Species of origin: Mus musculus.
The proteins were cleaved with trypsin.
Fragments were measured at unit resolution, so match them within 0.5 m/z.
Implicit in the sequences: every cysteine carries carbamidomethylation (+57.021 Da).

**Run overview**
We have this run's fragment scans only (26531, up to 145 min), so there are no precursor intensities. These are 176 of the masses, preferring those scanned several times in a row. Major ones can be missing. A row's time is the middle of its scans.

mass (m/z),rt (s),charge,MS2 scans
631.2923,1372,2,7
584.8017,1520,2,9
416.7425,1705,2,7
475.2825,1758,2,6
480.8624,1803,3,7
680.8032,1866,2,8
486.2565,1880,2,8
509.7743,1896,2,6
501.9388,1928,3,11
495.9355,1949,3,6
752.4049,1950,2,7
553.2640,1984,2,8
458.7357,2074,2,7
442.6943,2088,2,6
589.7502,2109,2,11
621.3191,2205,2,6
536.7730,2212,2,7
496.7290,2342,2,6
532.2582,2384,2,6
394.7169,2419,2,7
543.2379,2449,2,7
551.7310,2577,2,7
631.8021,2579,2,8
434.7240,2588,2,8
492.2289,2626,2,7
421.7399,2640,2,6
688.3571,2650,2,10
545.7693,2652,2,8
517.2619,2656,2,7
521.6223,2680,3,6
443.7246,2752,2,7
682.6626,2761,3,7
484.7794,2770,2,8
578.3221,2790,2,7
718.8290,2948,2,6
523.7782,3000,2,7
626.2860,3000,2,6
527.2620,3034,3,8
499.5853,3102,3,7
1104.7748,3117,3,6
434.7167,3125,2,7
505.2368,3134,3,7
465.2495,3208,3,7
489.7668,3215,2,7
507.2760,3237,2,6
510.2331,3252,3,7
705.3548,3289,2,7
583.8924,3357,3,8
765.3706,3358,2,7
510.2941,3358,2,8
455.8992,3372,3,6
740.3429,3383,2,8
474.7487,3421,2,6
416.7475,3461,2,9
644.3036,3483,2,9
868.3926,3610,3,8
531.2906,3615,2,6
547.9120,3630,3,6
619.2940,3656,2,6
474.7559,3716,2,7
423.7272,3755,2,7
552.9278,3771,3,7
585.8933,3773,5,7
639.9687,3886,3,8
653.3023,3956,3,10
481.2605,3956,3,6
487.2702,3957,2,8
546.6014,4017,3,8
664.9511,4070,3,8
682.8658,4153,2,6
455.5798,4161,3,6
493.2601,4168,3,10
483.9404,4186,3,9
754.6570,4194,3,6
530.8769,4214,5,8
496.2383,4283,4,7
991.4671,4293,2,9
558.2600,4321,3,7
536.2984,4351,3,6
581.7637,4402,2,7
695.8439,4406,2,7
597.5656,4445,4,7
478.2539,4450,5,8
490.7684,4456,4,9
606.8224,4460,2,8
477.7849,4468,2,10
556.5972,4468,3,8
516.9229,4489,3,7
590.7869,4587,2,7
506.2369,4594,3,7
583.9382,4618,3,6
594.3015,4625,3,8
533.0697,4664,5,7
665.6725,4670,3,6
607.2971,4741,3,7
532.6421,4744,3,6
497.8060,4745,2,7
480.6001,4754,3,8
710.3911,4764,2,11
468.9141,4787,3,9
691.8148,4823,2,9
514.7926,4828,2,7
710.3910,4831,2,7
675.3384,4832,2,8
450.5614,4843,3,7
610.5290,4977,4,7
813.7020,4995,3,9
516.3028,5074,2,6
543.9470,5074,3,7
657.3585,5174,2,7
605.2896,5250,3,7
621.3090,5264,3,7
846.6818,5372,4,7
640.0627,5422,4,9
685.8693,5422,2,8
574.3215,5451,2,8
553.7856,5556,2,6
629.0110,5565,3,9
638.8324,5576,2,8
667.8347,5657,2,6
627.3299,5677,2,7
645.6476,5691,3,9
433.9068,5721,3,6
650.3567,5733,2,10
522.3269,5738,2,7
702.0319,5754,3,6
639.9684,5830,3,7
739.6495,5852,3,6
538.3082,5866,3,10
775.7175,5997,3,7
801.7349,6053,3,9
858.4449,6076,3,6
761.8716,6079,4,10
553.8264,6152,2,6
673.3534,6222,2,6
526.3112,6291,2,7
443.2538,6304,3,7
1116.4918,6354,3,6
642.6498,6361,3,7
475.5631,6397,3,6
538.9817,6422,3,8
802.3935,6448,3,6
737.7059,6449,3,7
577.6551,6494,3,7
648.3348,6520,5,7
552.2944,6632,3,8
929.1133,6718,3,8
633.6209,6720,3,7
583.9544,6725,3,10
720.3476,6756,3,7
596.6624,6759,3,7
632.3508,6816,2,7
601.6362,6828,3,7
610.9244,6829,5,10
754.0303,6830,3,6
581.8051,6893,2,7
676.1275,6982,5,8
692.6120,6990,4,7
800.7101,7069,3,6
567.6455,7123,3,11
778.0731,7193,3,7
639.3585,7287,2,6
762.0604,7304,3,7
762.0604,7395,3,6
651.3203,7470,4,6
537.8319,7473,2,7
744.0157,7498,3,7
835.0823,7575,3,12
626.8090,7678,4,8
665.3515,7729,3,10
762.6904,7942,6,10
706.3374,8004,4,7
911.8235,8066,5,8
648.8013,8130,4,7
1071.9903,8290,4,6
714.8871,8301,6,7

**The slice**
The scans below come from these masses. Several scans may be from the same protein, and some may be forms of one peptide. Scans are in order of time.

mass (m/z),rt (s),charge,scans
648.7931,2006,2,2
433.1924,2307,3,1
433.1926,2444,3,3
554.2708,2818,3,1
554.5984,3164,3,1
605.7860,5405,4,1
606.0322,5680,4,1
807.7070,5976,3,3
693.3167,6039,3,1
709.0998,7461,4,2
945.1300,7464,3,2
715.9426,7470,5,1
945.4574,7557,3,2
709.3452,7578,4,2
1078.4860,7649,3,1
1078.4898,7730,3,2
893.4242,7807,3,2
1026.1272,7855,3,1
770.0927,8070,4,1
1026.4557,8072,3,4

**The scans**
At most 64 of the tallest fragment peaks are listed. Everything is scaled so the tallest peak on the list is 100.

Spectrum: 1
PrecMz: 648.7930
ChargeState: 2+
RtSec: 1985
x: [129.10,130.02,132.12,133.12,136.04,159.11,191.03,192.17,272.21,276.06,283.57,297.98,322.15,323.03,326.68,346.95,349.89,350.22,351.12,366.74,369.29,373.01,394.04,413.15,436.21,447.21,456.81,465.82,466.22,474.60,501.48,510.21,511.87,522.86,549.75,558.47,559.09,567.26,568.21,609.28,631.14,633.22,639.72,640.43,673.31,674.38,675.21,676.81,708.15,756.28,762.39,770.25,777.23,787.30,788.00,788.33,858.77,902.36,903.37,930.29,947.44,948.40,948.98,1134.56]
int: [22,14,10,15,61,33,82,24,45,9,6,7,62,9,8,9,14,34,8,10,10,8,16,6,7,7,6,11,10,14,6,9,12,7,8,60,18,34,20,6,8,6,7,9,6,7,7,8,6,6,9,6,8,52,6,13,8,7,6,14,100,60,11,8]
Likeliest peptide: YWCNDGKTPR, 99%
From: Lysozyme C-2 (Lyz2, P08905) (or a close relative)
Peak identities: imm(W) 159.11 | y(2) 272.21 | a(2) 322.15 | b(2) 350.22 | b(2) isotope 351.12 | y(3) 373.01 | y(8)^2+ 474.60 | y(4) 501.48 | b(3) 510.21 | y(5) 558.47 | y(9)^2+ 567.26 | precursor-H2O^2+ 639.72 | y(6) 673.31 | y(7)-NH3 770.25 | y(7) 787.30 | y(8) 947.44 | y(8) isotope 948.40

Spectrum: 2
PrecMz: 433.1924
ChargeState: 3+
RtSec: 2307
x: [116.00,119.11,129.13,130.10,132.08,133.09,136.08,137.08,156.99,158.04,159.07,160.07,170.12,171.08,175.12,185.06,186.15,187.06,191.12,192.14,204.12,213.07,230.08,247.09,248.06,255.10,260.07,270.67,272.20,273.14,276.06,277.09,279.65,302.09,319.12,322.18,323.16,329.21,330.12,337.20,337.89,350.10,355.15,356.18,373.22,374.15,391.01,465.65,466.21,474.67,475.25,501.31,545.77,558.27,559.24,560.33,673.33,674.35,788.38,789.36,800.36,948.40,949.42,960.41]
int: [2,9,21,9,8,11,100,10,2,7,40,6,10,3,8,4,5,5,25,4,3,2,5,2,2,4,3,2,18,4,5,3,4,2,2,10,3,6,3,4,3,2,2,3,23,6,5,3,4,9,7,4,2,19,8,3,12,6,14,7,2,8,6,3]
Compared with scan 1, this peptide measures about 0.98 Da heavier. The peaks in common include scan 1's b(2), y(2), y(3), y(4), y(5), y(6) and y(8)^2+.
Likeliest peptide: YWCN(+0.98)DGKTPR, 90%
From: Lysozyme C-2 (Lyz2, P08905) (or a close relative)
Peak identities: imm(Y) 136.08 | y(1)-NH3 158.04 | imm(W) 159.07 | y(1) 175.12 | y(2)-NH3 255.10 | y(2) 272.20 | y(5)^2+ 279.65 | a(2) 322.18 | y(6)^2+ 337.20 | b(2) 350.10 | y(3)-H2O 355.15 | y(3)-NH3 356.18 | y(3) 373.22 | y(3) isotope 374.15 | y(8)^2+ 474.67 | y(4) 501.31 | y(5) 558.27 | y(5) isotope 559.24 | y(6) 673.33 | y(6) isotope 674.35 | y(7) 788.38 | y(7) isotope 789.36 | y(8) 948.40 | y(8) isotope 949.42

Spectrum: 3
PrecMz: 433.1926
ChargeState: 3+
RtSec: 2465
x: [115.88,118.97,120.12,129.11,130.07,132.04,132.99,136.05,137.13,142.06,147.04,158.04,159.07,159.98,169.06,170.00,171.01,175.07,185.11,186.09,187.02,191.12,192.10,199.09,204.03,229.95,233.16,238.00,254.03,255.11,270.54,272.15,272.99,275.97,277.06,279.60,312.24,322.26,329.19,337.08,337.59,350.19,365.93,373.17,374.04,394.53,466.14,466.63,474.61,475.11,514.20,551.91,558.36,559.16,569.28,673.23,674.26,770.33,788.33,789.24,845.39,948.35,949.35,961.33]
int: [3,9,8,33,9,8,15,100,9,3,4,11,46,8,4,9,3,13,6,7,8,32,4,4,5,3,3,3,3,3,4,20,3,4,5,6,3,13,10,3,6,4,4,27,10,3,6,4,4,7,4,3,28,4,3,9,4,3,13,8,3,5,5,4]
The same precursor as scan 2, but 3 min later. The peaks in common include that scan's y(3), y(5), y(5)^2+, y(6), y(6)^2+, y(7), y(8) and y(8)^2+.
Likeliest peptide: YWCN(+0.98)DGKTPR, 90%
From: Lysozyme C-2 (Lyz2, P08905) (or a close relative)
Peak identities: imm(Y) 136.05 | y(1)-NH3 158.04 | imm(W) 159.07 | y(1) 175.07 | y(3)^2+ or y(5)^3+ 187.02 | y(2)-NH3 255.11 | y(2) 272.15 | y(5)^2+ 279.60 | y(6)^2+ 337.08 | b(2) 350.19 | y(3) 373.17 | y(8)^2+ 474.61 | y(5) 558.36 | y(5) isotope 559.16 | y(6) 673.23 | y(6) isotope 674.26 | y(7)-H2O 770.33 | y(7) 788.33 | y(7) isotope 789.24 | y(8) 948.35

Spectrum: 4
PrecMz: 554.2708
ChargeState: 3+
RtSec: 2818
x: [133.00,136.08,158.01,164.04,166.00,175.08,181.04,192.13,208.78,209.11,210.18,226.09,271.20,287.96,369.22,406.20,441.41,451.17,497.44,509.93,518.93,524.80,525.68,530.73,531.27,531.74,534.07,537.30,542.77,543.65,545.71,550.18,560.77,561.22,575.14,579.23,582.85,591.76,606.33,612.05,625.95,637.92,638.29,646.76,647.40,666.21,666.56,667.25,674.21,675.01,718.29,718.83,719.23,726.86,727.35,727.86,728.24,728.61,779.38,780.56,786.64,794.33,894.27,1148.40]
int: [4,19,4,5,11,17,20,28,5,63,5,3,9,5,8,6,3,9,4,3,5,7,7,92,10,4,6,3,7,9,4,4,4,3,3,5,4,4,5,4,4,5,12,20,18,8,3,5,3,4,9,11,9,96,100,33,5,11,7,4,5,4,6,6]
Likeliest peptide: AHCQNRDLSQYIR, 99%
From: Lysozyme C-2 (Lyz2, P08905)
Peak identities: imm(Y) 136.08 | y(1)-NH3 158.01 | y(1) 175.08 | a(2) 181.04 | b(2) 209.11 | y(3)^2+ 226.09 | y(2)-NH3 271.20 | b(3) 369.22 | y(3) 451.17 | y(8)^2+ 525.68 | y(12)^3+ 530.73 | y(4)-H2O 561.22 | y(4) 579.23 | y(9)^2+ 582.85 | y(10)-NH3^2+ or y(10)-H2O^2+ 638.29 | y(10)^2+ 646.76 | y(5) 666.21 | y(11)-NH3^2+ or y(11)-H2O^2+ 718.29 | y(11)^2+ 727.35 | y(6) 779.38 | y(6) isotope 780.56

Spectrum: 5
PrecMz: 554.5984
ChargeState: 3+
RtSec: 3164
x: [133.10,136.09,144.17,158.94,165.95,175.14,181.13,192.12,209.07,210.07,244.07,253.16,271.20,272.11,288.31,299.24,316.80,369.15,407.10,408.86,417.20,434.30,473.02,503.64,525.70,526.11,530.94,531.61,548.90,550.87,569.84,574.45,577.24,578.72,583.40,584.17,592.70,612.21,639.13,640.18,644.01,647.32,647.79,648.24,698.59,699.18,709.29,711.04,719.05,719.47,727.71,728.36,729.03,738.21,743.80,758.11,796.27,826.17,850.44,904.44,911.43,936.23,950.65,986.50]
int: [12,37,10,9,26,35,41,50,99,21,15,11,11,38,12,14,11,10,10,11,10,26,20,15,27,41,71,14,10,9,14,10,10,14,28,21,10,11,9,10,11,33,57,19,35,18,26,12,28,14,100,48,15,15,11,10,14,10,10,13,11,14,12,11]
Compared with scan 4, the neutral mass is about 0.98 Da heavier. Shared peaks include scan 4's b(2), b(3), y(1), y(8)^2+, y(11)^2+ and y(12)^3+.
Likeliest peptide: AHCQN(+0.98)RDLSQYIR, 95%
From: Lysozyme C-2 (Lyz2, P08905)
Peak identities: imm(Y) 136.09 | y(1) 175.14 | a(2) 181.13 | b(2) 209.07 | y(2)-NH3 271.20 | y(2) 288.31 | b(3) 369.15 | y(8)^2+ 526.11 | y(12)^3+ 530.94 | precursor-H2O^3+ 548.90 | y(9)^2+ 583.40 | b(5) 612.21 | y(10)^2+ 647.79 | y(11)^2+ 727.71 | y(12)^2+ 796.27

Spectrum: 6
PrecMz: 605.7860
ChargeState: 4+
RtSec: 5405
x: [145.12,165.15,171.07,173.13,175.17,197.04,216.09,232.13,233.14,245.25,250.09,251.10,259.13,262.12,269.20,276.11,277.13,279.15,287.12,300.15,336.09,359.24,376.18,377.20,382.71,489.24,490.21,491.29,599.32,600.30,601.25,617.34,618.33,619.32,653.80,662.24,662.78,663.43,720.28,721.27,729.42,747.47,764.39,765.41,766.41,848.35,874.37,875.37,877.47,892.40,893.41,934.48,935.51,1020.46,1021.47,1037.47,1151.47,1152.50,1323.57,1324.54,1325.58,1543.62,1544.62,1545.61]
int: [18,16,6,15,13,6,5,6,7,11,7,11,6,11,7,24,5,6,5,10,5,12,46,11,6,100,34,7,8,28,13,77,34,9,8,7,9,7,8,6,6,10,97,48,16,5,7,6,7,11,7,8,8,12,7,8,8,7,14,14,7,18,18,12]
Likeliest peptide: ATNYNRGDQSTDYGIFQINSR, 99%
From: Lysozyme C-2 (Lyz2, P08905)
Peak identities: a(2) 145.12 | b(2) 173.13 | y(1) 175.17 | y(4)^2+ 245.25 | a(3) 259.13 | y(2) 262.12 | b(3)-H2O 269.20 | b(3) 287.12 | y(3)-NH3 359.24 | y(3) 376.18 | y(3) isotope 377.20 | y(6)^2+ 382.71 | y(4) 489.24 | y(4) isotope 490.21 | y(5)-H2O 599.32 | y(5)-NH3 600.30 | y(5)-NH3 isotope 601.25 | y(5) 617.34 | y(5) isotope 618.33 | b(12)^2+ 662.78 | b(6) 720.28 | y(6)-NH3 747.47 | y(6) 764.39 | y(6) isotope 765.41 | b(8)-H2O 874.37 | y(7) 877.47 | b(8) 892.40 | y(8) 934.48 | b(9) 1020.46 | b(9) isotope 1021.47 | b(12) 1323.57 | b(12) isotope 1324.54 | b(14) 1543.62 | b(14) isotope 1544.62

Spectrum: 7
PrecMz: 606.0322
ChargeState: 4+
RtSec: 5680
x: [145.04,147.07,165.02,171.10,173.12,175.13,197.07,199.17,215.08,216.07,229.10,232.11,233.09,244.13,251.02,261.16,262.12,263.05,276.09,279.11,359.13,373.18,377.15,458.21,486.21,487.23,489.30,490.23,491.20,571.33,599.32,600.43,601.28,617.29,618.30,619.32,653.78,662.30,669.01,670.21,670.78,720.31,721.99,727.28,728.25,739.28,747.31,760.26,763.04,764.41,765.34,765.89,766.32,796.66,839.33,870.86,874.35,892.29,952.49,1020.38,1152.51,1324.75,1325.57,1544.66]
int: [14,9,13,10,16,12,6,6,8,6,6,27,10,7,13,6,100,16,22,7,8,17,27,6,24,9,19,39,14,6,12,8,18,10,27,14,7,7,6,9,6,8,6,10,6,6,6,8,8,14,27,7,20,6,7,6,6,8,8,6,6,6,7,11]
Against scan 6, this peptide measures about 0.98 Da heavier. Recurring here: that scan's b(2), b(6), b(8), b(9), b(12)^2+, y(1) and y(2).
Likeliest peptide: ATNYNRGDQSTDYGIFQIN(+0.98)SR, 98%
From: Lysozyme C-2 (Lyz2, P08905)
Peak identities: a(2) 145.04 | b(2) 173.12 | y(1) 175.13 | y(2)-H2O 244.13 | y(2) 262.12 | y(3)-H2O 359.13 | y(3) 377.15 | y(4) 490.23 | y(4) isotope 491.20 | y(5)-NH3 601.28 | y(5) 618.30 | y(5) isotope 619.32 | b(12)^2+ 662.30 | b(6) 720.31 | y(6)-H2O 747.31 | b(7)-NH3 760.26 | y(6) 765.34 | b(8)-H2O 874.35 | b(8) 892.29 | b(9) 1020.38

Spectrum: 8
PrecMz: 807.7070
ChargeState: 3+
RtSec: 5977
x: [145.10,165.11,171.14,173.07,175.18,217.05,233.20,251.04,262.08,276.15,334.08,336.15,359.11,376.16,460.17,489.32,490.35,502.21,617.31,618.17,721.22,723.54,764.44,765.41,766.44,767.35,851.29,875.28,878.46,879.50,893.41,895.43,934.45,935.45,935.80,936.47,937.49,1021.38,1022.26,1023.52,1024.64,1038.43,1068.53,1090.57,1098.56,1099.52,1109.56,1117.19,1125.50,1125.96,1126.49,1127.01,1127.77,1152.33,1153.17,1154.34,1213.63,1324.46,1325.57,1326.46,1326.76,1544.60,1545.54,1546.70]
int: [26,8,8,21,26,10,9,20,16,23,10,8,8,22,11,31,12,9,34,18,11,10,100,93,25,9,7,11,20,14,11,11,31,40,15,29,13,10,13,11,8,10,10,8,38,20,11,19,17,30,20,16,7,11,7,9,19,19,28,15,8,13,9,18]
Same neutral mass as scan 7, in a different charge state, but 5 min later. A modification may sit on another residue here, which would move the fragments between the two sites. Recurring here: scan 7's b(2), y(1) and y(2).
Likeliest peptide: ATN(+0.98)YNRGDQSTDYGIFQINSR, 55%; or ATNYN(+0.98)RGDQSTDYGIFQINSR, 30%; or ATNYNR(+0.98)GDQSTDYGIFQINSR, 5%
From: Lysozyme C-2 (Lyz2, P08905)
Peak identities, taking the likeliest candidate: a(2) 145.10 | b(2) 173.07 | y(1) 175.18 | y(2) 262.08 | y(3)-NH3 359.11 | y(3) 376.16 | y(4) 489.32 | y(4) isotope 490.35 | y(5) 617.31 | y(5) isotope 618.17 | b(6) 721.22 | y(6) 764.44 | y(15)^2+ 851.29 | b(8)-H2O 875.28 | b(8) 893.41 | y(8) 934.45 | b(9) 1021.38 | b(18)^2+ 1023.52 | b(10)-H2O 1090.57 | y(19)^2+ 1125.50 | b(12) 1324.46 | b(14) 1544.60 | b(14) isotope 1545.54

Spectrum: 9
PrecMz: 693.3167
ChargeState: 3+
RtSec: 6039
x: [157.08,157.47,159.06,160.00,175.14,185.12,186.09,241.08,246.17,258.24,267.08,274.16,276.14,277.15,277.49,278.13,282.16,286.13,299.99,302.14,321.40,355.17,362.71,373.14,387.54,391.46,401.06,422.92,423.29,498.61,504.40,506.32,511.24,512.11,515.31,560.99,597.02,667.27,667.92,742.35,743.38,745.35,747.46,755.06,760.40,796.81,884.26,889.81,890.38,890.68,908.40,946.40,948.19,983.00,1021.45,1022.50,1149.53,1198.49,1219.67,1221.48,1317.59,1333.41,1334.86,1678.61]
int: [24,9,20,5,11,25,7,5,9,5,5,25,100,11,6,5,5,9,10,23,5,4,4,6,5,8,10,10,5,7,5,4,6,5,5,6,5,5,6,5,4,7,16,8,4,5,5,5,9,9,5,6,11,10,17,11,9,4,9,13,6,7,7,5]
Likeliest peptide: LADWVCLAQHESNYN(+0.98)TR, 95%
From: Lysozyme C-2 (Lyz2, P08905) (or a close relative)
Peak identities: a(2) or y(1)-H2O 157.08 | imm(W) 159.06 | y(1) 175.14 | b(2) 185.12 | y(2)-H2O 258.24 | y(2) 276.14 | b(3)-H2O 282.16 | y(8)^2+ 511.24 | y(11)^2+ 667.27 | b(6) 745.35 | y(12)^2+ 747.46 | y(13)^2+ 796.81 | y(7) 884.26 | y(14)^2+ 890.38 | y(16)^2+ 983.00 | y(8) 1021.45 | y(8) isotope 1022.50 | y(9) 1149.53

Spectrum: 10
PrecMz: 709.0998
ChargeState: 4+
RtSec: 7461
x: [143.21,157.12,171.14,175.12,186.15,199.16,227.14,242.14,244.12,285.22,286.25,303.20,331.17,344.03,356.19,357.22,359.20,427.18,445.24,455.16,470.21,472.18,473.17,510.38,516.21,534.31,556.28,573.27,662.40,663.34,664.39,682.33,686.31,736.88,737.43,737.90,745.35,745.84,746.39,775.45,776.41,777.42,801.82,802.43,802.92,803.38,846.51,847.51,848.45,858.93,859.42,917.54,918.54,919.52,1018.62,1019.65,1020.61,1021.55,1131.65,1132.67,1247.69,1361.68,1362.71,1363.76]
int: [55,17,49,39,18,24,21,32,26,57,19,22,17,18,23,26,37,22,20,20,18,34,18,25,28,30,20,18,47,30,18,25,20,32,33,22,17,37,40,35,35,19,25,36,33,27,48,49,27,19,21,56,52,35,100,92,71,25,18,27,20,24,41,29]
Likeliest peptide: AVNACGINCSALLQDDITAAIQCAKR, 99%
From: Lysozyme C-2 (Lyz2, P08905)
Peak identities: a(2) 143.21 | y(1)-H2O 157.12 | b(2) 171.14 | y(1) 175.12 | b(3) 285.22 | y(2) 303.20 | b(4) 356.19 | y(3)-NH3 357.22 | b(5) 516.21 | y(4) 534.31 | b(6)-NH3 556.28 | b(6) 573.27 | y(5) 662.40 | b(7) 686.31 | b(14)^2+ 736.88 | y(13)^2+ 745.84 | y(6) 775.45 | y(14)^2+ 801.82 | y(7) 846.51 | y(15)^2+ 858.93 | y(8) 917.54 | y(9) 1018.62 | y(10) 1131.65 | y(12) 1361.68

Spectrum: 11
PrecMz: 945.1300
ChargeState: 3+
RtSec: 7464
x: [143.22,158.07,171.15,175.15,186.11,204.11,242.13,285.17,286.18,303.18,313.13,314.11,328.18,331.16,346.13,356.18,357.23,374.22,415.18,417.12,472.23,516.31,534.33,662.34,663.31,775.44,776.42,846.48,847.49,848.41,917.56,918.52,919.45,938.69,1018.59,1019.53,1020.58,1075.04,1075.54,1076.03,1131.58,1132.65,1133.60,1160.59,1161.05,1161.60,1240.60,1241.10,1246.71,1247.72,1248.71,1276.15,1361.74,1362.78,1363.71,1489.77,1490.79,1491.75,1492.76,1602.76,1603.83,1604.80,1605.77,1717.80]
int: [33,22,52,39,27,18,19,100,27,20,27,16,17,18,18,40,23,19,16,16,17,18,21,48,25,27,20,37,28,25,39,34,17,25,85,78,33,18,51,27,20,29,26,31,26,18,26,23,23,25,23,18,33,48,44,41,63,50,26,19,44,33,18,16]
Same neutral mass as scan 10, at another charge and at about the same time. The peaks in common include that scan's y(2), y(4), y(5), y(6), y(7), y(8), y(9) and y(12).
Likeliest peptide: AVNACGINCSALLQDDITAAIQCAKR, 99%
From: Lysozyme C-2 (Lyz2, P08905)
Peak identities: a(2) 143.22 | y(1)-NH3 158.07 | b(2) 171.15 | y(1) 175.15 | b(3) 285.17 | y(2) 303.18 | a(4) 328.18 | b(4) 356.18 | y(3) 374.22 | b(5) or y(4)-H2O 516.31 | y(4) 534.33 | y(5) 662.34 | y(5) isotope 663.31 | y(6) 775.44 | y(7) 846.48 | y(8) 917.56 | y(9) 1018.59 | y(11) 1246.71 | y(12) 1361.74 | y(13) 1489.77 | y(14) 1602.76

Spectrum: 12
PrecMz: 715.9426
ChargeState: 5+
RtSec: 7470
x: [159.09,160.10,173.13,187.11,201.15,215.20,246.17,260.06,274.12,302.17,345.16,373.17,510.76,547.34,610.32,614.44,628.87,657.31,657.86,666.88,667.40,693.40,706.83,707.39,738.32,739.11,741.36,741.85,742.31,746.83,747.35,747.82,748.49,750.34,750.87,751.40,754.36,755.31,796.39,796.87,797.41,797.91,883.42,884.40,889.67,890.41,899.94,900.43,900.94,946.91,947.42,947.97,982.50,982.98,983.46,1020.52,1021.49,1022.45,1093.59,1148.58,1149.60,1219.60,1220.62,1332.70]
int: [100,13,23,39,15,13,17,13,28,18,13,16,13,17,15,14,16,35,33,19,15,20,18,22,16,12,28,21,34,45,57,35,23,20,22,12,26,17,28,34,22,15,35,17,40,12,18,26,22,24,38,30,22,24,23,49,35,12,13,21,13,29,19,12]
Relative to scan 9, this peptide measures about 1497.75 Da heavier. The peaks in common include scan 9's y(8)^2+, y(11)^2+, y(13)^2+ and y(16)^2+.
Likeliest peptide: TLKRN(+0.98)GMAGYYGVSLADWVCLAQHESNYNTR, 80%; or TLKR(+0.98)NGMAGYYGVSLADWVCLAQHESNYNTR, 10%
From: Lysozyme C-2 (Lyz2, P08905)
Peak identities, taking the likeliest candidate: imm(W) 159.09 | a(2) 187.11 | b(2) 215.20 | y(3)-NH3 373.17 | y(8)^2+ 510.76 | b(10)^2+ 547.34 | y(10)^2+ 610.32 | b(5) 614.44 | b(11)^2+ 628.87 | b(12)^2+ 657.31 | y(11)^2+ 666.88 | y(5) 667.40 | y(17)^3+ 693.40 | b(13)^2+ 706.83 | y(12)^2+ 746.83 | b(14)^2+ 750.34 | y(6) 754.36 | y(6) isotope 755.31 | y(13)^2+ 796.39 | y(7) 883.42 | y(7) isotope 884.40 | y(14)^2+ 889.67 | b(17)^2+ 900.43 | y(15)^2+ 946.91 | y(16)^2+ 982.50 | y(8) 1020.52 | y(8) isotope 1021.49 | b(10) 1093.59 | y(9) 1148.58 | y(9) isotope 1149.60 | y(10) 1219.60 | y(10) isotope 1220.62 | y(11) 1332.70

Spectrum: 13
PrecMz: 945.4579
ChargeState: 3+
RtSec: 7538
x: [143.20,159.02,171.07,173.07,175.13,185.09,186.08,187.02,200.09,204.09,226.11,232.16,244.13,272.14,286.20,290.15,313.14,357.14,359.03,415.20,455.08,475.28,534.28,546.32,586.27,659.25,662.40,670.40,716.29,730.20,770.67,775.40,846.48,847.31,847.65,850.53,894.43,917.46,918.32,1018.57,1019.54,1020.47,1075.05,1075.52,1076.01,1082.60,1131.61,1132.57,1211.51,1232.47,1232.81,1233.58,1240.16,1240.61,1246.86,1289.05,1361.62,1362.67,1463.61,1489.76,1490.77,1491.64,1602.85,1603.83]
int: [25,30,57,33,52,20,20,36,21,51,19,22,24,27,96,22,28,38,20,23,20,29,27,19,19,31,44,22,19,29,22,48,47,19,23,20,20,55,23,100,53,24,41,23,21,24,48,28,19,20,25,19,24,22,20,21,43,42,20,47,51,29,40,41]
Against scan 10, the neutral mass is about 0.98 Da heavier. The peaks in common include that scan's y(4), y(5), y(6), y(7), y(8), y(9), y(10) and y(12).
Likeliest peptide: AVN(+0.98)ACGINCSALLQDDITAAIQCAKR, 80%; or AVNACGIN(+0.98)CSALLQDDITAAIQCAKR, 10%
From: Lysozyme C-2 (Lyz2, P08905)
Peak identities, taking the likeliest candidate: a(2) 143.20 | b(2) 171.07 | y(1) 175.13 | b(3) 286.20 | b(4) 357.14 | y(4) 534.28 | y(5) 662.40 | y(6) 775.40 | y(7) 846.48 | y(7) isotope 847.31 | y(16)^2+ 894.43 | y(8) 917.46 | y(8) isotope 918.32 | y(9) 1018.57 | y(9) isotope 1019.54 | y(10) 1131.61 | y(10) isotope 1132.57 | b(12) 1232.47 | y(12) 1361.62 | y(12) isotope 1362.67 | y(13) 1489.76 | y(13) isotope 1490.77 | y(14) 1602.85 | y(14) isotope 1603.83

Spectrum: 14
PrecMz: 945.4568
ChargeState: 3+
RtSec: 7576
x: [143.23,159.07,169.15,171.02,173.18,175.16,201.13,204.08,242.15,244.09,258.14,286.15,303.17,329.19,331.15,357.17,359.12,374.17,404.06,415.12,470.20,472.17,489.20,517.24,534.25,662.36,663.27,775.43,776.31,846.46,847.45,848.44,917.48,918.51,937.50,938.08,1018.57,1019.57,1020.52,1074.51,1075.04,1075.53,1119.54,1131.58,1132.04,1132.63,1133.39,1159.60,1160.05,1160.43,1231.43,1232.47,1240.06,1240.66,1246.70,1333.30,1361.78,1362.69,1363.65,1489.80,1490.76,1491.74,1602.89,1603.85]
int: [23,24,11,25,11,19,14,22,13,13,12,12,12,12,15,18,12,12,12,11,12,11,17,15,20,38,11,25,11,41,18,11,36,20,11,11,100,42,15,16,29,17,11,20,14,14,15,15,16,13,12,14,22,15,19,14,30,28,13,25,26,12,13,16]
Compared with scan 10, the neutral mass is about 0.98 Da heavier. The peaks in common include scan 10's y(2), y(4), y(5), y(6), y(7), y(8), y(9) and y(12).
Likeliest peptide: AVN(+0.98)ACGINCSALLQDDITAAIQCAKR, 98%
From: Lysozyme C-2 (Lyz2, P08905)
Peak identities: b(2) 171.02 | y(1) 175.16 | a(3) 258.14 | b(3) 286.15 | y(2) 303.17 | a(4) 329.19 | b(4) 357.17 | y(3) 374.17 | a(5) 489.20 | b(5) 517.24 | y(4) 534.25 | y(5) 662.36 | y(5) isotope 663.27 | y(6) 775.43 | y(6) isotope 776.31 | y(7) 846.46 | y(7) isotope 847.45 | y(8) 917.48 | y(8) isotope 918.51 | y(17)^2+ 937.50 | y(9) 1018.57 | y(9) isotope 1019.57 | y(19)^2+ 1074.51 | b(11) 1119.54 | y(21)^2+ 1160.05 | b(12) 1232.47 | y(22)^2+ 1240.06 | y(11) 1246.70 | y(12) 1361.78 | y(12) isotope 1362.69 | y(13) 1489.80 | y(13) isotope 1490.76 | y(14) 1602.89

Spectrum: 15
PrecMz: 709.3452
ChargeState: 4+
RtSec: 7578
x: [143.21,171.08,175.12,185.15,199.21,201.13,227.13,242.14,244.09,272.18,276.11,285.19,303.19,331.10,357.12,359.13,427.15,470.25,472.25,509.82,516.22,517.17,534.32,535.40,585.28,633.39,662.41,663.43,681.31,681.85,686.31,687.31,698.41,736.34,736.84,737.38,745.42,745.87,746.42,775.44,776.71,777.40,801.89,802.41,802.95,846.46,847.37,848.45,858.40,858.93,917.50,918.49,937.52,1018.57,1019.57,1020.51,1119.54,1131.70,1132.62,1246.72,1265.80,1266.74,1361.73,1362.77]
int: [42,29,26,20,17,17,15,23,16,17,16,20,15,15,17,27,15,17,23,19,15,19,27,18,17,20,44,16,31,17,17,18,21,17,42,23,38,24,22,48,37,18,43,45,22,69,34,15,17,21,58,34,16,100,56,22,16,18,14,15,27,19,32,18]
The same neutral mass as scan 14, in a different charge state and at about the same time. A modification may sit on another residue here, which would move the fragments between the two sites. Shared peaks include that scan's y(5), y(6), y(7), y(8), y(9), y(11), y(12) and y(17)^2+.
Likeliest peptide: AVNACGIN(+0.98)CSALLQDDITAAIQCAKR, 70%; or AVN(+0.98)ACGINCSALLQDDITAAIQCAKR, 20%; or anything else, 10%
From: Lysozyme C-2 (Lyz2, P08905)
Peak identities, taking the likeliest candidate: a(2) 143.21 | b(2) 171.08 | y(1) 175.12 | b(3) 285.19 | y(2) 303.19 | y(9)^2+ 509.82 | b(5) 516.22 | y(4) 534.32 | y(5) 662.41 | y(5) isotope 663.43 | y(12)^2+ 681.31 | b(7) 686.31 | y(13)-H2O^2+ 736.34 | b(14)^2+ 737.38 | y(13)^2+ 745.42 | y(6) 775.44 | y(14)^2+ 802.41 | y(7) 846.46 | y(7) isotope 847.37 | y(15)^2+ 858.93 | y(8) 917.50 | y(8) isotope 918.49 | y(17)^2+ 937.52 | y(9) 1018.57 | y(9) isotope 1019.57 | b(11) 1119.54 | y(10) or y(20)^2+ 1131.70 | y(11) 1246.72 | y(12) 1361.73 | y(12) isotope 1362.77

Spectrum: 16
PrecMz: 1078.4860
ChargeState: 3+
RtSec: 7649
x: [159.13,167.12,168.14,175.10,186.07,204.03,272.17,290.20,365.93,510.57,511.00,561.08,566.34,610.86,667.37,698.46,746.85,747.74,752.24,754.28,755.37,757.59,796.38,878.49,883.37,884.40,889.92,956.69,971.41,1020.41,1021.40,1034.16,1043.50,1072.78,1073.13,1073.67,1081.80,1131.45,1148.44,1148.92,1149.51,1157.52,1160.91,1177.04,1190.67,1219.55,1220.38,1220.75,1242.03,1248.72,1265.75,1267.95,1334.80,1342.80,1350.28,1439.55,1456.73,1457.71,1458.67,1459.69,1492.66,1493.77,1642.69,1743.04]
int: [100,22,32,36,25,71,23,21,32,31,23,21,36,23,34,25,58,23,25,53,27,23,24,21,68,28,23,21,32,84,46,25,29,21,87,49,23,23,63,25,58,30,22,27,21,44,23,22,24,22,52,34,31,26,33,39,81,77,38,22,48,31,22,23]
Relative to scan 9, this peptide measures about 1155.51 Da heavier. The peaks in common include scan 9's y(1), y(8)^2+ and y(13)^2+.
Likeliest peptide: RN(+0.98)GMAGYYGVSLADWVCLAQHESNYNTR, 95%
From: Lysozyme C-2 (Lyz2, P08905)
Peak identities: imm(W) 159.13 | y(1) 175.10 | b(2) 272.17 | y(8)^2+ 511.00 | y(5) 667.37 | y(12)^2+ 746.85 | y(6) 754.28 | y(6) isotope 755.37 | y(13)^2+ 796.38 | y(7) 883.37 | y(7) isotope 884.40 | b(9) 971.41 | y(8) 1020.41 | y(8) isotope 1021.40 | b(19)^2+ 1043.50 | precursor-H2O^3+ 1072.78 | y(9)-NH3 1131.45 | y(9) 1148.44 | b(11) 1157.52 | y(20)^2+ 1160.91 | y(10) 1219.55 | y(10) isotope 1220.38 | y(21)^2+ 1242.03 | b(14) 1456.73 | b(14) isotope 1457.71 | y(12) 1492.66 | y(12) isotope 1493.77 | b(15) 1642.69

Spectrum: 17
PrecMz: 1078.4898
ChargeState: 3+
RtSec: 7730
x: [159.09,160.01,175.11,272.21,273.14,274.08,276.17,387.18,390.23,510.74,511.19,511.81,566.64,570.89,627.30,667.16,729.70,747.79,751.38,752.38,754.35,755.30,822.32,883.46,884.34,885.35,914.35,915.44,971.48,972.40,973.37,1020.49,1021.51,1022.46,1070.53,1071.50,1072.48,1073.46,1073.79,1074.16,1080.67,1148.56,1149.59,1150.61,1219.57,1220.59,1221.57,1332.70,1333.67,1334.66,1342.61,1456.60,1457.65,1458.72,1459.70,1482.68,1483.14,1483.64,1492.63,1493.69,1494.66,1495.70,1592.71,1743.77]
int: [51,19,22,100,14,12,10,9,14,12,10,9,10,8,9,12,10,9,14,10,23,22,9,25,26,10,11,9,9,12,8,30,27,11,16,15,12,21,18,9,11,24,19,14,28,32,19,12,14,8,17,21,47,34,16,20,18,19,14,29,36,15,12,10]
The same precursor as scan 16. The peaks in common include that scan's y(1), y(6), y(7), y(8), y(8)^2+, y(9), y(10) and y(12).
Likeliest peptide: RN(+0.98)GMAGYYGVSLADWVCLAQHESNYNTR, 95%
From: Lysozyme C-2 (Lyz2, P08905)
Peak identities: imm(W) 159.09 | y(1) 175.11 | b(2) 272.21 | y(2) 276.17 | y(3) 390.23 | y(8)^2+ 510.74 | b(7) 751.38 | y(6) 754.35 | y(7) 883.46 | b(8) 914.35 | b(9) 971.48 | y(8) 1020.49 | b(10) 1070.53 | y(9) 1148.56 | y(9) isotope 1149.59 | y(10) 1219.57 | y(11) 1332.70 | b(14) 1456.60 | y(12) 1492.63

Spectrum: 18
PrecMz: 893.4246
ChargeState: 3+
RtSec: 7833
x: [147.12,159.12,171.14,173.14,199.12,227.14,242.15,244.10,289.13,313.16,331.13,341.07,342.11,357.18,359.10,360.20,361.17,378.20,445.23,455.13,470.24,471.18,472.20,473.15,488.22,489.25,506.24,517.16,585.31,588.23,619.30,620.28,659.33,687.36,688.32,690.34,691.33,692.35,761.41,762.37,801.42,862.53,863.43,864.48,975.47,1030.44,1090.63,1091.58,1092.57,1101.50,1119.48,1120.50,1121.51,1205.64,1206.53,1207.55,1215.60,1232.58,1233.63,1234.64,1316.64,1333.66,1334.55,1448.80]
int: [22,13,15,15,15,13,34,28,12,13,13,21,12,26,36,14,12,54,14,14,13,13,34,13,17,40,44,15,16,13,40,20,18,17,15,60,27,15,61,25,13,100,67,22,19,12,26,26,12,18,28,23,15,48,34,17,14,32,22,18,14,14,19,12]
Against scan 14, this peptide measures about 156.10 Da lighter. Shared peaks include scan 14's b(2), b(4), b(5), b(11) and b(12). Moved by the same mass: that scan's y(2) to 147.12 (y(1) here), y(4) to 378.20 (y(3) here), y(5) to 506.24 (y(4) here), y(6) to 619.30 (y(5) here), y(7) to 690.34 (y(6) here).
Likeliest peptide: AVN(+0.98)ACGINCSALLQDDITAAIQCAK, 95%
From: Lysozyme C-2 (Lyz2, P08905)
Peak identities: y(1) 147.12 | b(2) 171.14 | b(4) 357.18 | y(3) 378.20 | y(4)-H2O or y(9)^2+ 488.22 | y(4)-NH3 or a(5) 489.25 | y(4) 506.24 | b(5) 517.16 | y(5) 619.30 | y(5) isotope 620.28 | b(7) 687.36 | y(6) 690.34 | y(6) isotope 691.33 | y(7) 761.41 | y(7) isotope 762.37 | b(8) 801.42 | y(8) 862.53 | y(8) isotope 863.43 | y(9) 975.47 | b(10)-H2O or b(20)^2+ 1030.44 | y(10) 1090.63 | b(11)-H2O 1101.50 | b(11) 1119.48 | b(11) isotope 1120.50 | y(11) 1205.64 | y(11) isotope 1206.53 | b(12) 1232.58 | b(12) isotope 1233.63 | y(12)-NH3 1316.64 | y(12) 1333.66

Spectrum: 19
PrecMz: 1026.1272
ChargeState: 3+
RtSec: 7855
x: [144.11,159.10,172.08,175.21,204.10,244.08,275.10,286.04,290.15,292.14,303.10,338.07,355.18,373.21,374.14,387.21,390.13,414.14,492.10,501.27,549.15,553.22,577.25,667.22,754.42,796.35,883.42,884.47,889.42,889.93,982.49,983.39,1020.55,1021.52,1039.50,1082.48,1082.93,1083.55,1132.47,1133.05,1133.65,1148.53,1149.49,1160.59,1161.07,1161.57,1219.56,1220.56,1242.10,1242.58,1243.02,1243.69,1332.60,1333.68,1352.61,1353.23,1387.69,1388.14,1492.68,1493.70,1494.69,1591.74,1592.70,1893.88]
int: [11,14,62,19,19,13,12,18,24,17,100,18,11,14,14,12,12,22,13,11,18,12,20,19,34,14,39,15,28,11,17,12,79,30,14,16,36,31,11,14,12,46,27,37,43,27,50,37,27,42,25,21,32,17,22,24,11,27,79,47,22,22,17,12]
Compared with scan 16, this peptide measures about 157.08 Da lighter. Shared peaks include scan 16's y(6), y(7), y(8), y(9), y(10), y(12), y(20)^2+ and y(21)^2+.
Likeliest peptide: NGMAGYYGVSLADWVCLAQHESNYNTR, 99%
From: Lysozyme C-2 (Lyz2, P08905)
Peak identities: a(2) 144.11 | imm(W) 159.10 | b(2) 172.08 | y(1) 175.21 | a(3) 275.10 | b(3)-NH3 286.04 | b(3) 303.10 | y(3)-NH3 373.21 | b(4) 374.14 | y(3) 390.13 | b(5)-NH3 414.14 | y(4) 553.22 | b(6)-NH3 577.25 | y(5) or y(11)^2+ 667.22 | y(6) 754.42 | y(13)^2+ or b(8)-H2O 796.35 | y(7) 883.42 | y(7) isotope 884.47 | y(14)^2+ 889.42 | y(16)^2+ or b(10)-H2O 982.49 | y(8) 1020.55 | y(8) isotope 1021.52 | y(18)^2+ 1082.93 | y(19)^2+ 1132.47 | y(9) 1148.53 | y(9) isotope 1149.49 | y(20)^2+ 1160.59 | y(10) 1219.56 | y(10) isotope 1220.56 | y(21)^2+ 1242.10 | y(11) 1332.60 | y(11) isotope 1333.68 | y(23)^2+ 1352.61 | y(24)^2+ 1387.69 | y(12) 1492.68 | y(12) isotope 1493.70 | y(13) 1591.74 | y(13) isotope 1592.70

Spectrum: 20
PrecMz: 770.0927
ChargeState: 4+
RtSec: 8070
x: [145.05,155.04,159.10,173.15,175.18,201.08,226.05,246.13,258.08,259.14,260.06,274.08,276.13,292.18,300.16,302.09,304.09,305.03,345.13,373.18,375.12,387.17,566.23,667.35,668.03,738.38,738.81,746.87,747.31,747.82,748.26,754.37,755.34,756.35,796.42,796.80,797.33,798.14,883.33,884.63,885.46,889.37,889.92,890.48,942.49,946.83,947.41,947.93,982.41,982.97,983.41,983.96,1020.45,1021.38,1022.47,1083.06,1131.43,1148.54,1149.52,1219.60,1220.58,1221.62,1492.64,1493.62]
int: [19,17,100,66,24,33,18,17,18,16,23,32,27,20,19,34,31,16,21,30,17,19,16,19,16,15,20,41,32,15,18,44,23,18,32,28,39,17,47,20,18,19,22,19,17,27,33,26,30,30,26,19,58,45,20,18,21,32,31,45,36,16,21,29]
Against scan 19, the neutral mass is about 0.98 Da heavier. Shared peaks include scan 19's y(1), y(6), y(7), y(8), y(9), y(10), y(12) and y(14)^2+.
Likeliest peptide: N(+0.98)GMAGYYGVSLADWVCLAQHESNYNTR, 95%
From: Lysozyme C-2 (Lyz2, P08905)
Peak identities: a(2) 145.05 | b(2)-H2O 155.04 | imm(W) 159.10 | b(2) 173.15 | y(1) 175.18 | y(2)-H2O 258.08 | y(2) or a(3) 276.13 | b(3) 304.09 | y(3)-NH3 373.18 | b(4) 375.12 | y(5) 667.35 | y(12)^2+ 746.87 | y(6) 754.37 | y(6) isotope 755.34 | y(13)^2+ 796.42 | b(8)-H2O 797.33 | b(8)-H2O isotope 798.14 | y(7) 883.33 | y(14)^2+ 889.37 | y(15)^2+ 947.41 | y(16)^2+ 982.41 | y(8) 1020.45 | y(8) isotope 1021.38 | y(9) 1148.54 | y(10) 1219.60 | y(10) isotope 1220.58 | y(12) 1492.64

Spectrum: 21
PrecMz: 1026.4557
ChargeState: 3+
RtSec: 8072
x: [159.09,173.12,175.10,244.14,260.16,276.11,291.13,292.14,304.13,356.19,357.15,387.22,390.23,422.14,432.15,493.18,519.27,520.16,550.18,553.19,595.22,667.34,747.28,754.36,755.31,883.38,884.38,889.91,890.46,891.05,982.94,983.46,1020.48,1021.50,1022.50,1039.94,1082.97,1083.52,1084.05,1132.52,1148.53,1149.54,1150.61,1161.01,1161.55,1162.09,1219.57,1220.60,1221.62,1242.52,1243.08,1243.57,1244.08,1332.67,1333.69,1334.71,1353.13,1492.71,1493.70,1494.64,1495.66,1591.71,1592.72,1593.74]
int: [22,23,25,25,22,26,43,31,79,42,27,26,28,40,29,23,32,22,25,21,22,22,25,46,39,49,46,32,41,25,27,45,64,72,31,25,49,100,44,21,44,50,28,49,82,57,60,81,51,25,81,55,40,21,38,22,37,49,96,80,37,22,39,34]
Likeliest peptide: N(+0.98)GMAGYYGVSLADWVCLAQHESNYNTR, 45%; or NGMAGYYGVSLADWVCLAQHESN(+0.98)YNTR, 25%; or NGMAGYYGVSLADWVCLAQ(+0.98)HESNYNTR, 20%; or anything else, 10%
From: Lysozyme C-2 (Lyz2, P08905)
Peak identities, taking the likeliest candidate: imm(W) 159.09 | b(2) 173.12 | y(1) 175.10 | y(2) or a(3) 276.11 | b(3) 304.13 | y(3) 390.23 | b(5) 432.15 | y(4) 553.19 | b(6) 595.22 | y(5) 667.34 | y(6) 754.36 | y(7) 883.38 | y(14)^2+ 889.91 | b(10)-H2O 983.46 | y(8) 1020.48 | y(18)^2+ 1082.97 | y(19)^2+ 1132.52 | y(9) 1148.53 | y(20)^2+ 1161.01 | y(10) 1219.57 | y(21)^2+ 1242.52 | y(11) 1332.67 | y(12) 1492.71 | y(13) 1591.71

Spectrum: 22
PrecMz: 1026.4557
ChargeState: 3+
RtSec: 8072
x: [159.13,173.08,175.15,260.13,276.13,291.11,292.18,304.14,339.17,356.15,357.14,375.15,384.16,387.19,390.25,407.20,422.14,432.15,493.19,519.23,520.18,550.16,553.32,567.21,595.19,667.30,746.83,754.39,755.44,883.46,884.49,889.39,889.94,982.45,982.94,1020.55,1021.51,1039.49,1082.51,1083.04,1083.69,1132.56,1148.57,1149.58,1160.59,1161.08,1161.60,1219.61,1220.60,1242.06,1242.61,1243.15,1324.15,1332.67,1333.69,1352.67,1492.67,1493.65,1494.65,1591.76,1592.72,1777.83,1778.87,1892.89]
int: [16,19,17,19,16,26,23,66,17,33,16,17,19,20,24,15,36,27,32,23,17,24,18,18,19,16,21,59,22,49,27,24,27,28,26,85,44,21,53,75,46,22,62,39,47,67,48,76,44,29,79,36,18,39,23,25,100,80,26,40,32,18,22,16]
The same neutral mass as scan 20, at another charge and at about the same time. Recurring here: that scan's y(6), y(7), y(9), y(10), y(12), y(12)^2+, y(14)^2+ and y(16)^2+.
Likeliest peptide: N(+0.98)GMAGYYGVSLADWVCLAQHESNYNTR, 98%
From: Lysozyme C-2 (Lyz2, P08905)
Peak identities: imm(W) 159.13 | b(2) 173.08 | y(1) 175.15 | y(2) or a(3) 276.13 | b(3) 304.14 | b(4) 375.15 | y(3) 390.25 | b(5) 432.15 | y(4) 553.32 | a(6) 567.21 | b(6) 595.19 | y(5) 667.30 | y(12)^2+ 746.83 | y(6) 754.39 | y(6) isotope 755.44 | y(7) 883.46 | y(7) isotope 884.49 | y(14)^2+ 889.39 | y(16)^2+ 982.45 | y(18)^2+ 1082.51 | y(9) 1148.57 | y(9) isotope 1149.58 | y(20)^2+ 1160.59 | y(10) 1219.61 | y(10) isotope 1220.60 | y(21)^2+ 1242.06 | y(11) 1332.67 | y(11) isotope 1333.69 | y(12) 1492.67 | y(12) isotope 1493.65 | y(13) 1591.76 | y(13) isotope 1592.72 | y(14) 1777.83 | y(14) isotope 1778.87 | y(15) 1892.89

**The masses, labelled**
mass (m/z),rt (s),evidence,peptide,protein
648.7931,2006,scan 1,YWCNDGKTPR,Lyz2 (or a close relative)
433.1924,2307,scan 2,YWCN(+0.98)DGKTPR,Lyz2 (or a close relative)
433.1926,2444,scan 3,YWCN(+0.98)DGKTPR,Lyz2 (or a close relative)
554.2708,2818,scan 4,AHCQNRDLSQYIR,Lyz2
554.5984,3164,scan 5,AHCQN(+0.98)RDLSQYIR,Lyz2
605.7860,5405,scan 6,ATNYNRGDQSTDYGIFQINSR,Lyz2
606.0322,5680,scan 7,ATNYNRGDQSTDYGIFQIN(+0.98)SR,Lyz2
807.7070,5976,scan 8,ATN(+0.98)YNRGDQSTDYGIFQINSR (site uncertain),Lyz2
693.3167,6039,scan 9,LADWVCLAQHESNYN(+0.98)TR,Lyz2 (or a close relative)
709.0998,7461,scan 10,AVNACGINCSALLQDDITAAIQCAKR,Lyz2
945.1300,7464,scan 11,AVNACGINCSALLQDDITAAIQCAKR,Lyz2
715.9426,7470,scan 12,TLKRN(+0.98)GMAGYYGVSLADWVCLAQHESNYNTR (site uncertain),Lyz2
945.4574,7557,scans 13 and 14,AVN(+0.98)ACGINCSALLQDDITAAIQCAKR,Lyz2
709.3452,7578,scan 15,AVNACGIN(+0.98)CSALLQDDITAAIQCAKR (site uncertain),Lyz2
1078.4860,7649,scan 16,RN(+0.98)GMAGYYGVSLADWVCLAQHESNYNTR,Lyz2
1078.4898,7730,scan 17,RN(+0.98)GMAGYYGVSLADWVCLAQHESNYNTR,Lyz2
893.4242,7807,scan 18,AVN(+0.98)ACGINCSALLQDDITAAIQCAK,Lyz2
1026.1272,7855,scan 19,NGMAGYYGVSLADWVCLAQHESNYNTR,Lyz2
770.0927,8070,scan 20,N(+0.98)GMAGYYGVSLADWVCLAQHESNYNTR,Lyz2
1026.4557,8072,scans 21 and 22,N(+0.98)GMAGYYGVSLADWVCLAQHESNYNTR,Lyz2

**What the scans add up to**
- Scans 1, 2, 3, 4, 5, 6, 7, 8, 9, 10, 11, 12, 13, 14, 15, 16, 17, 18, 19, 20, 21 and 22: 9 peptides of Lysozyme C-2 (Lyz2, P08905). These scans cover residues 29-116 and 132-144 of its 148 residues. 2 of the peptides could also come from a close relative.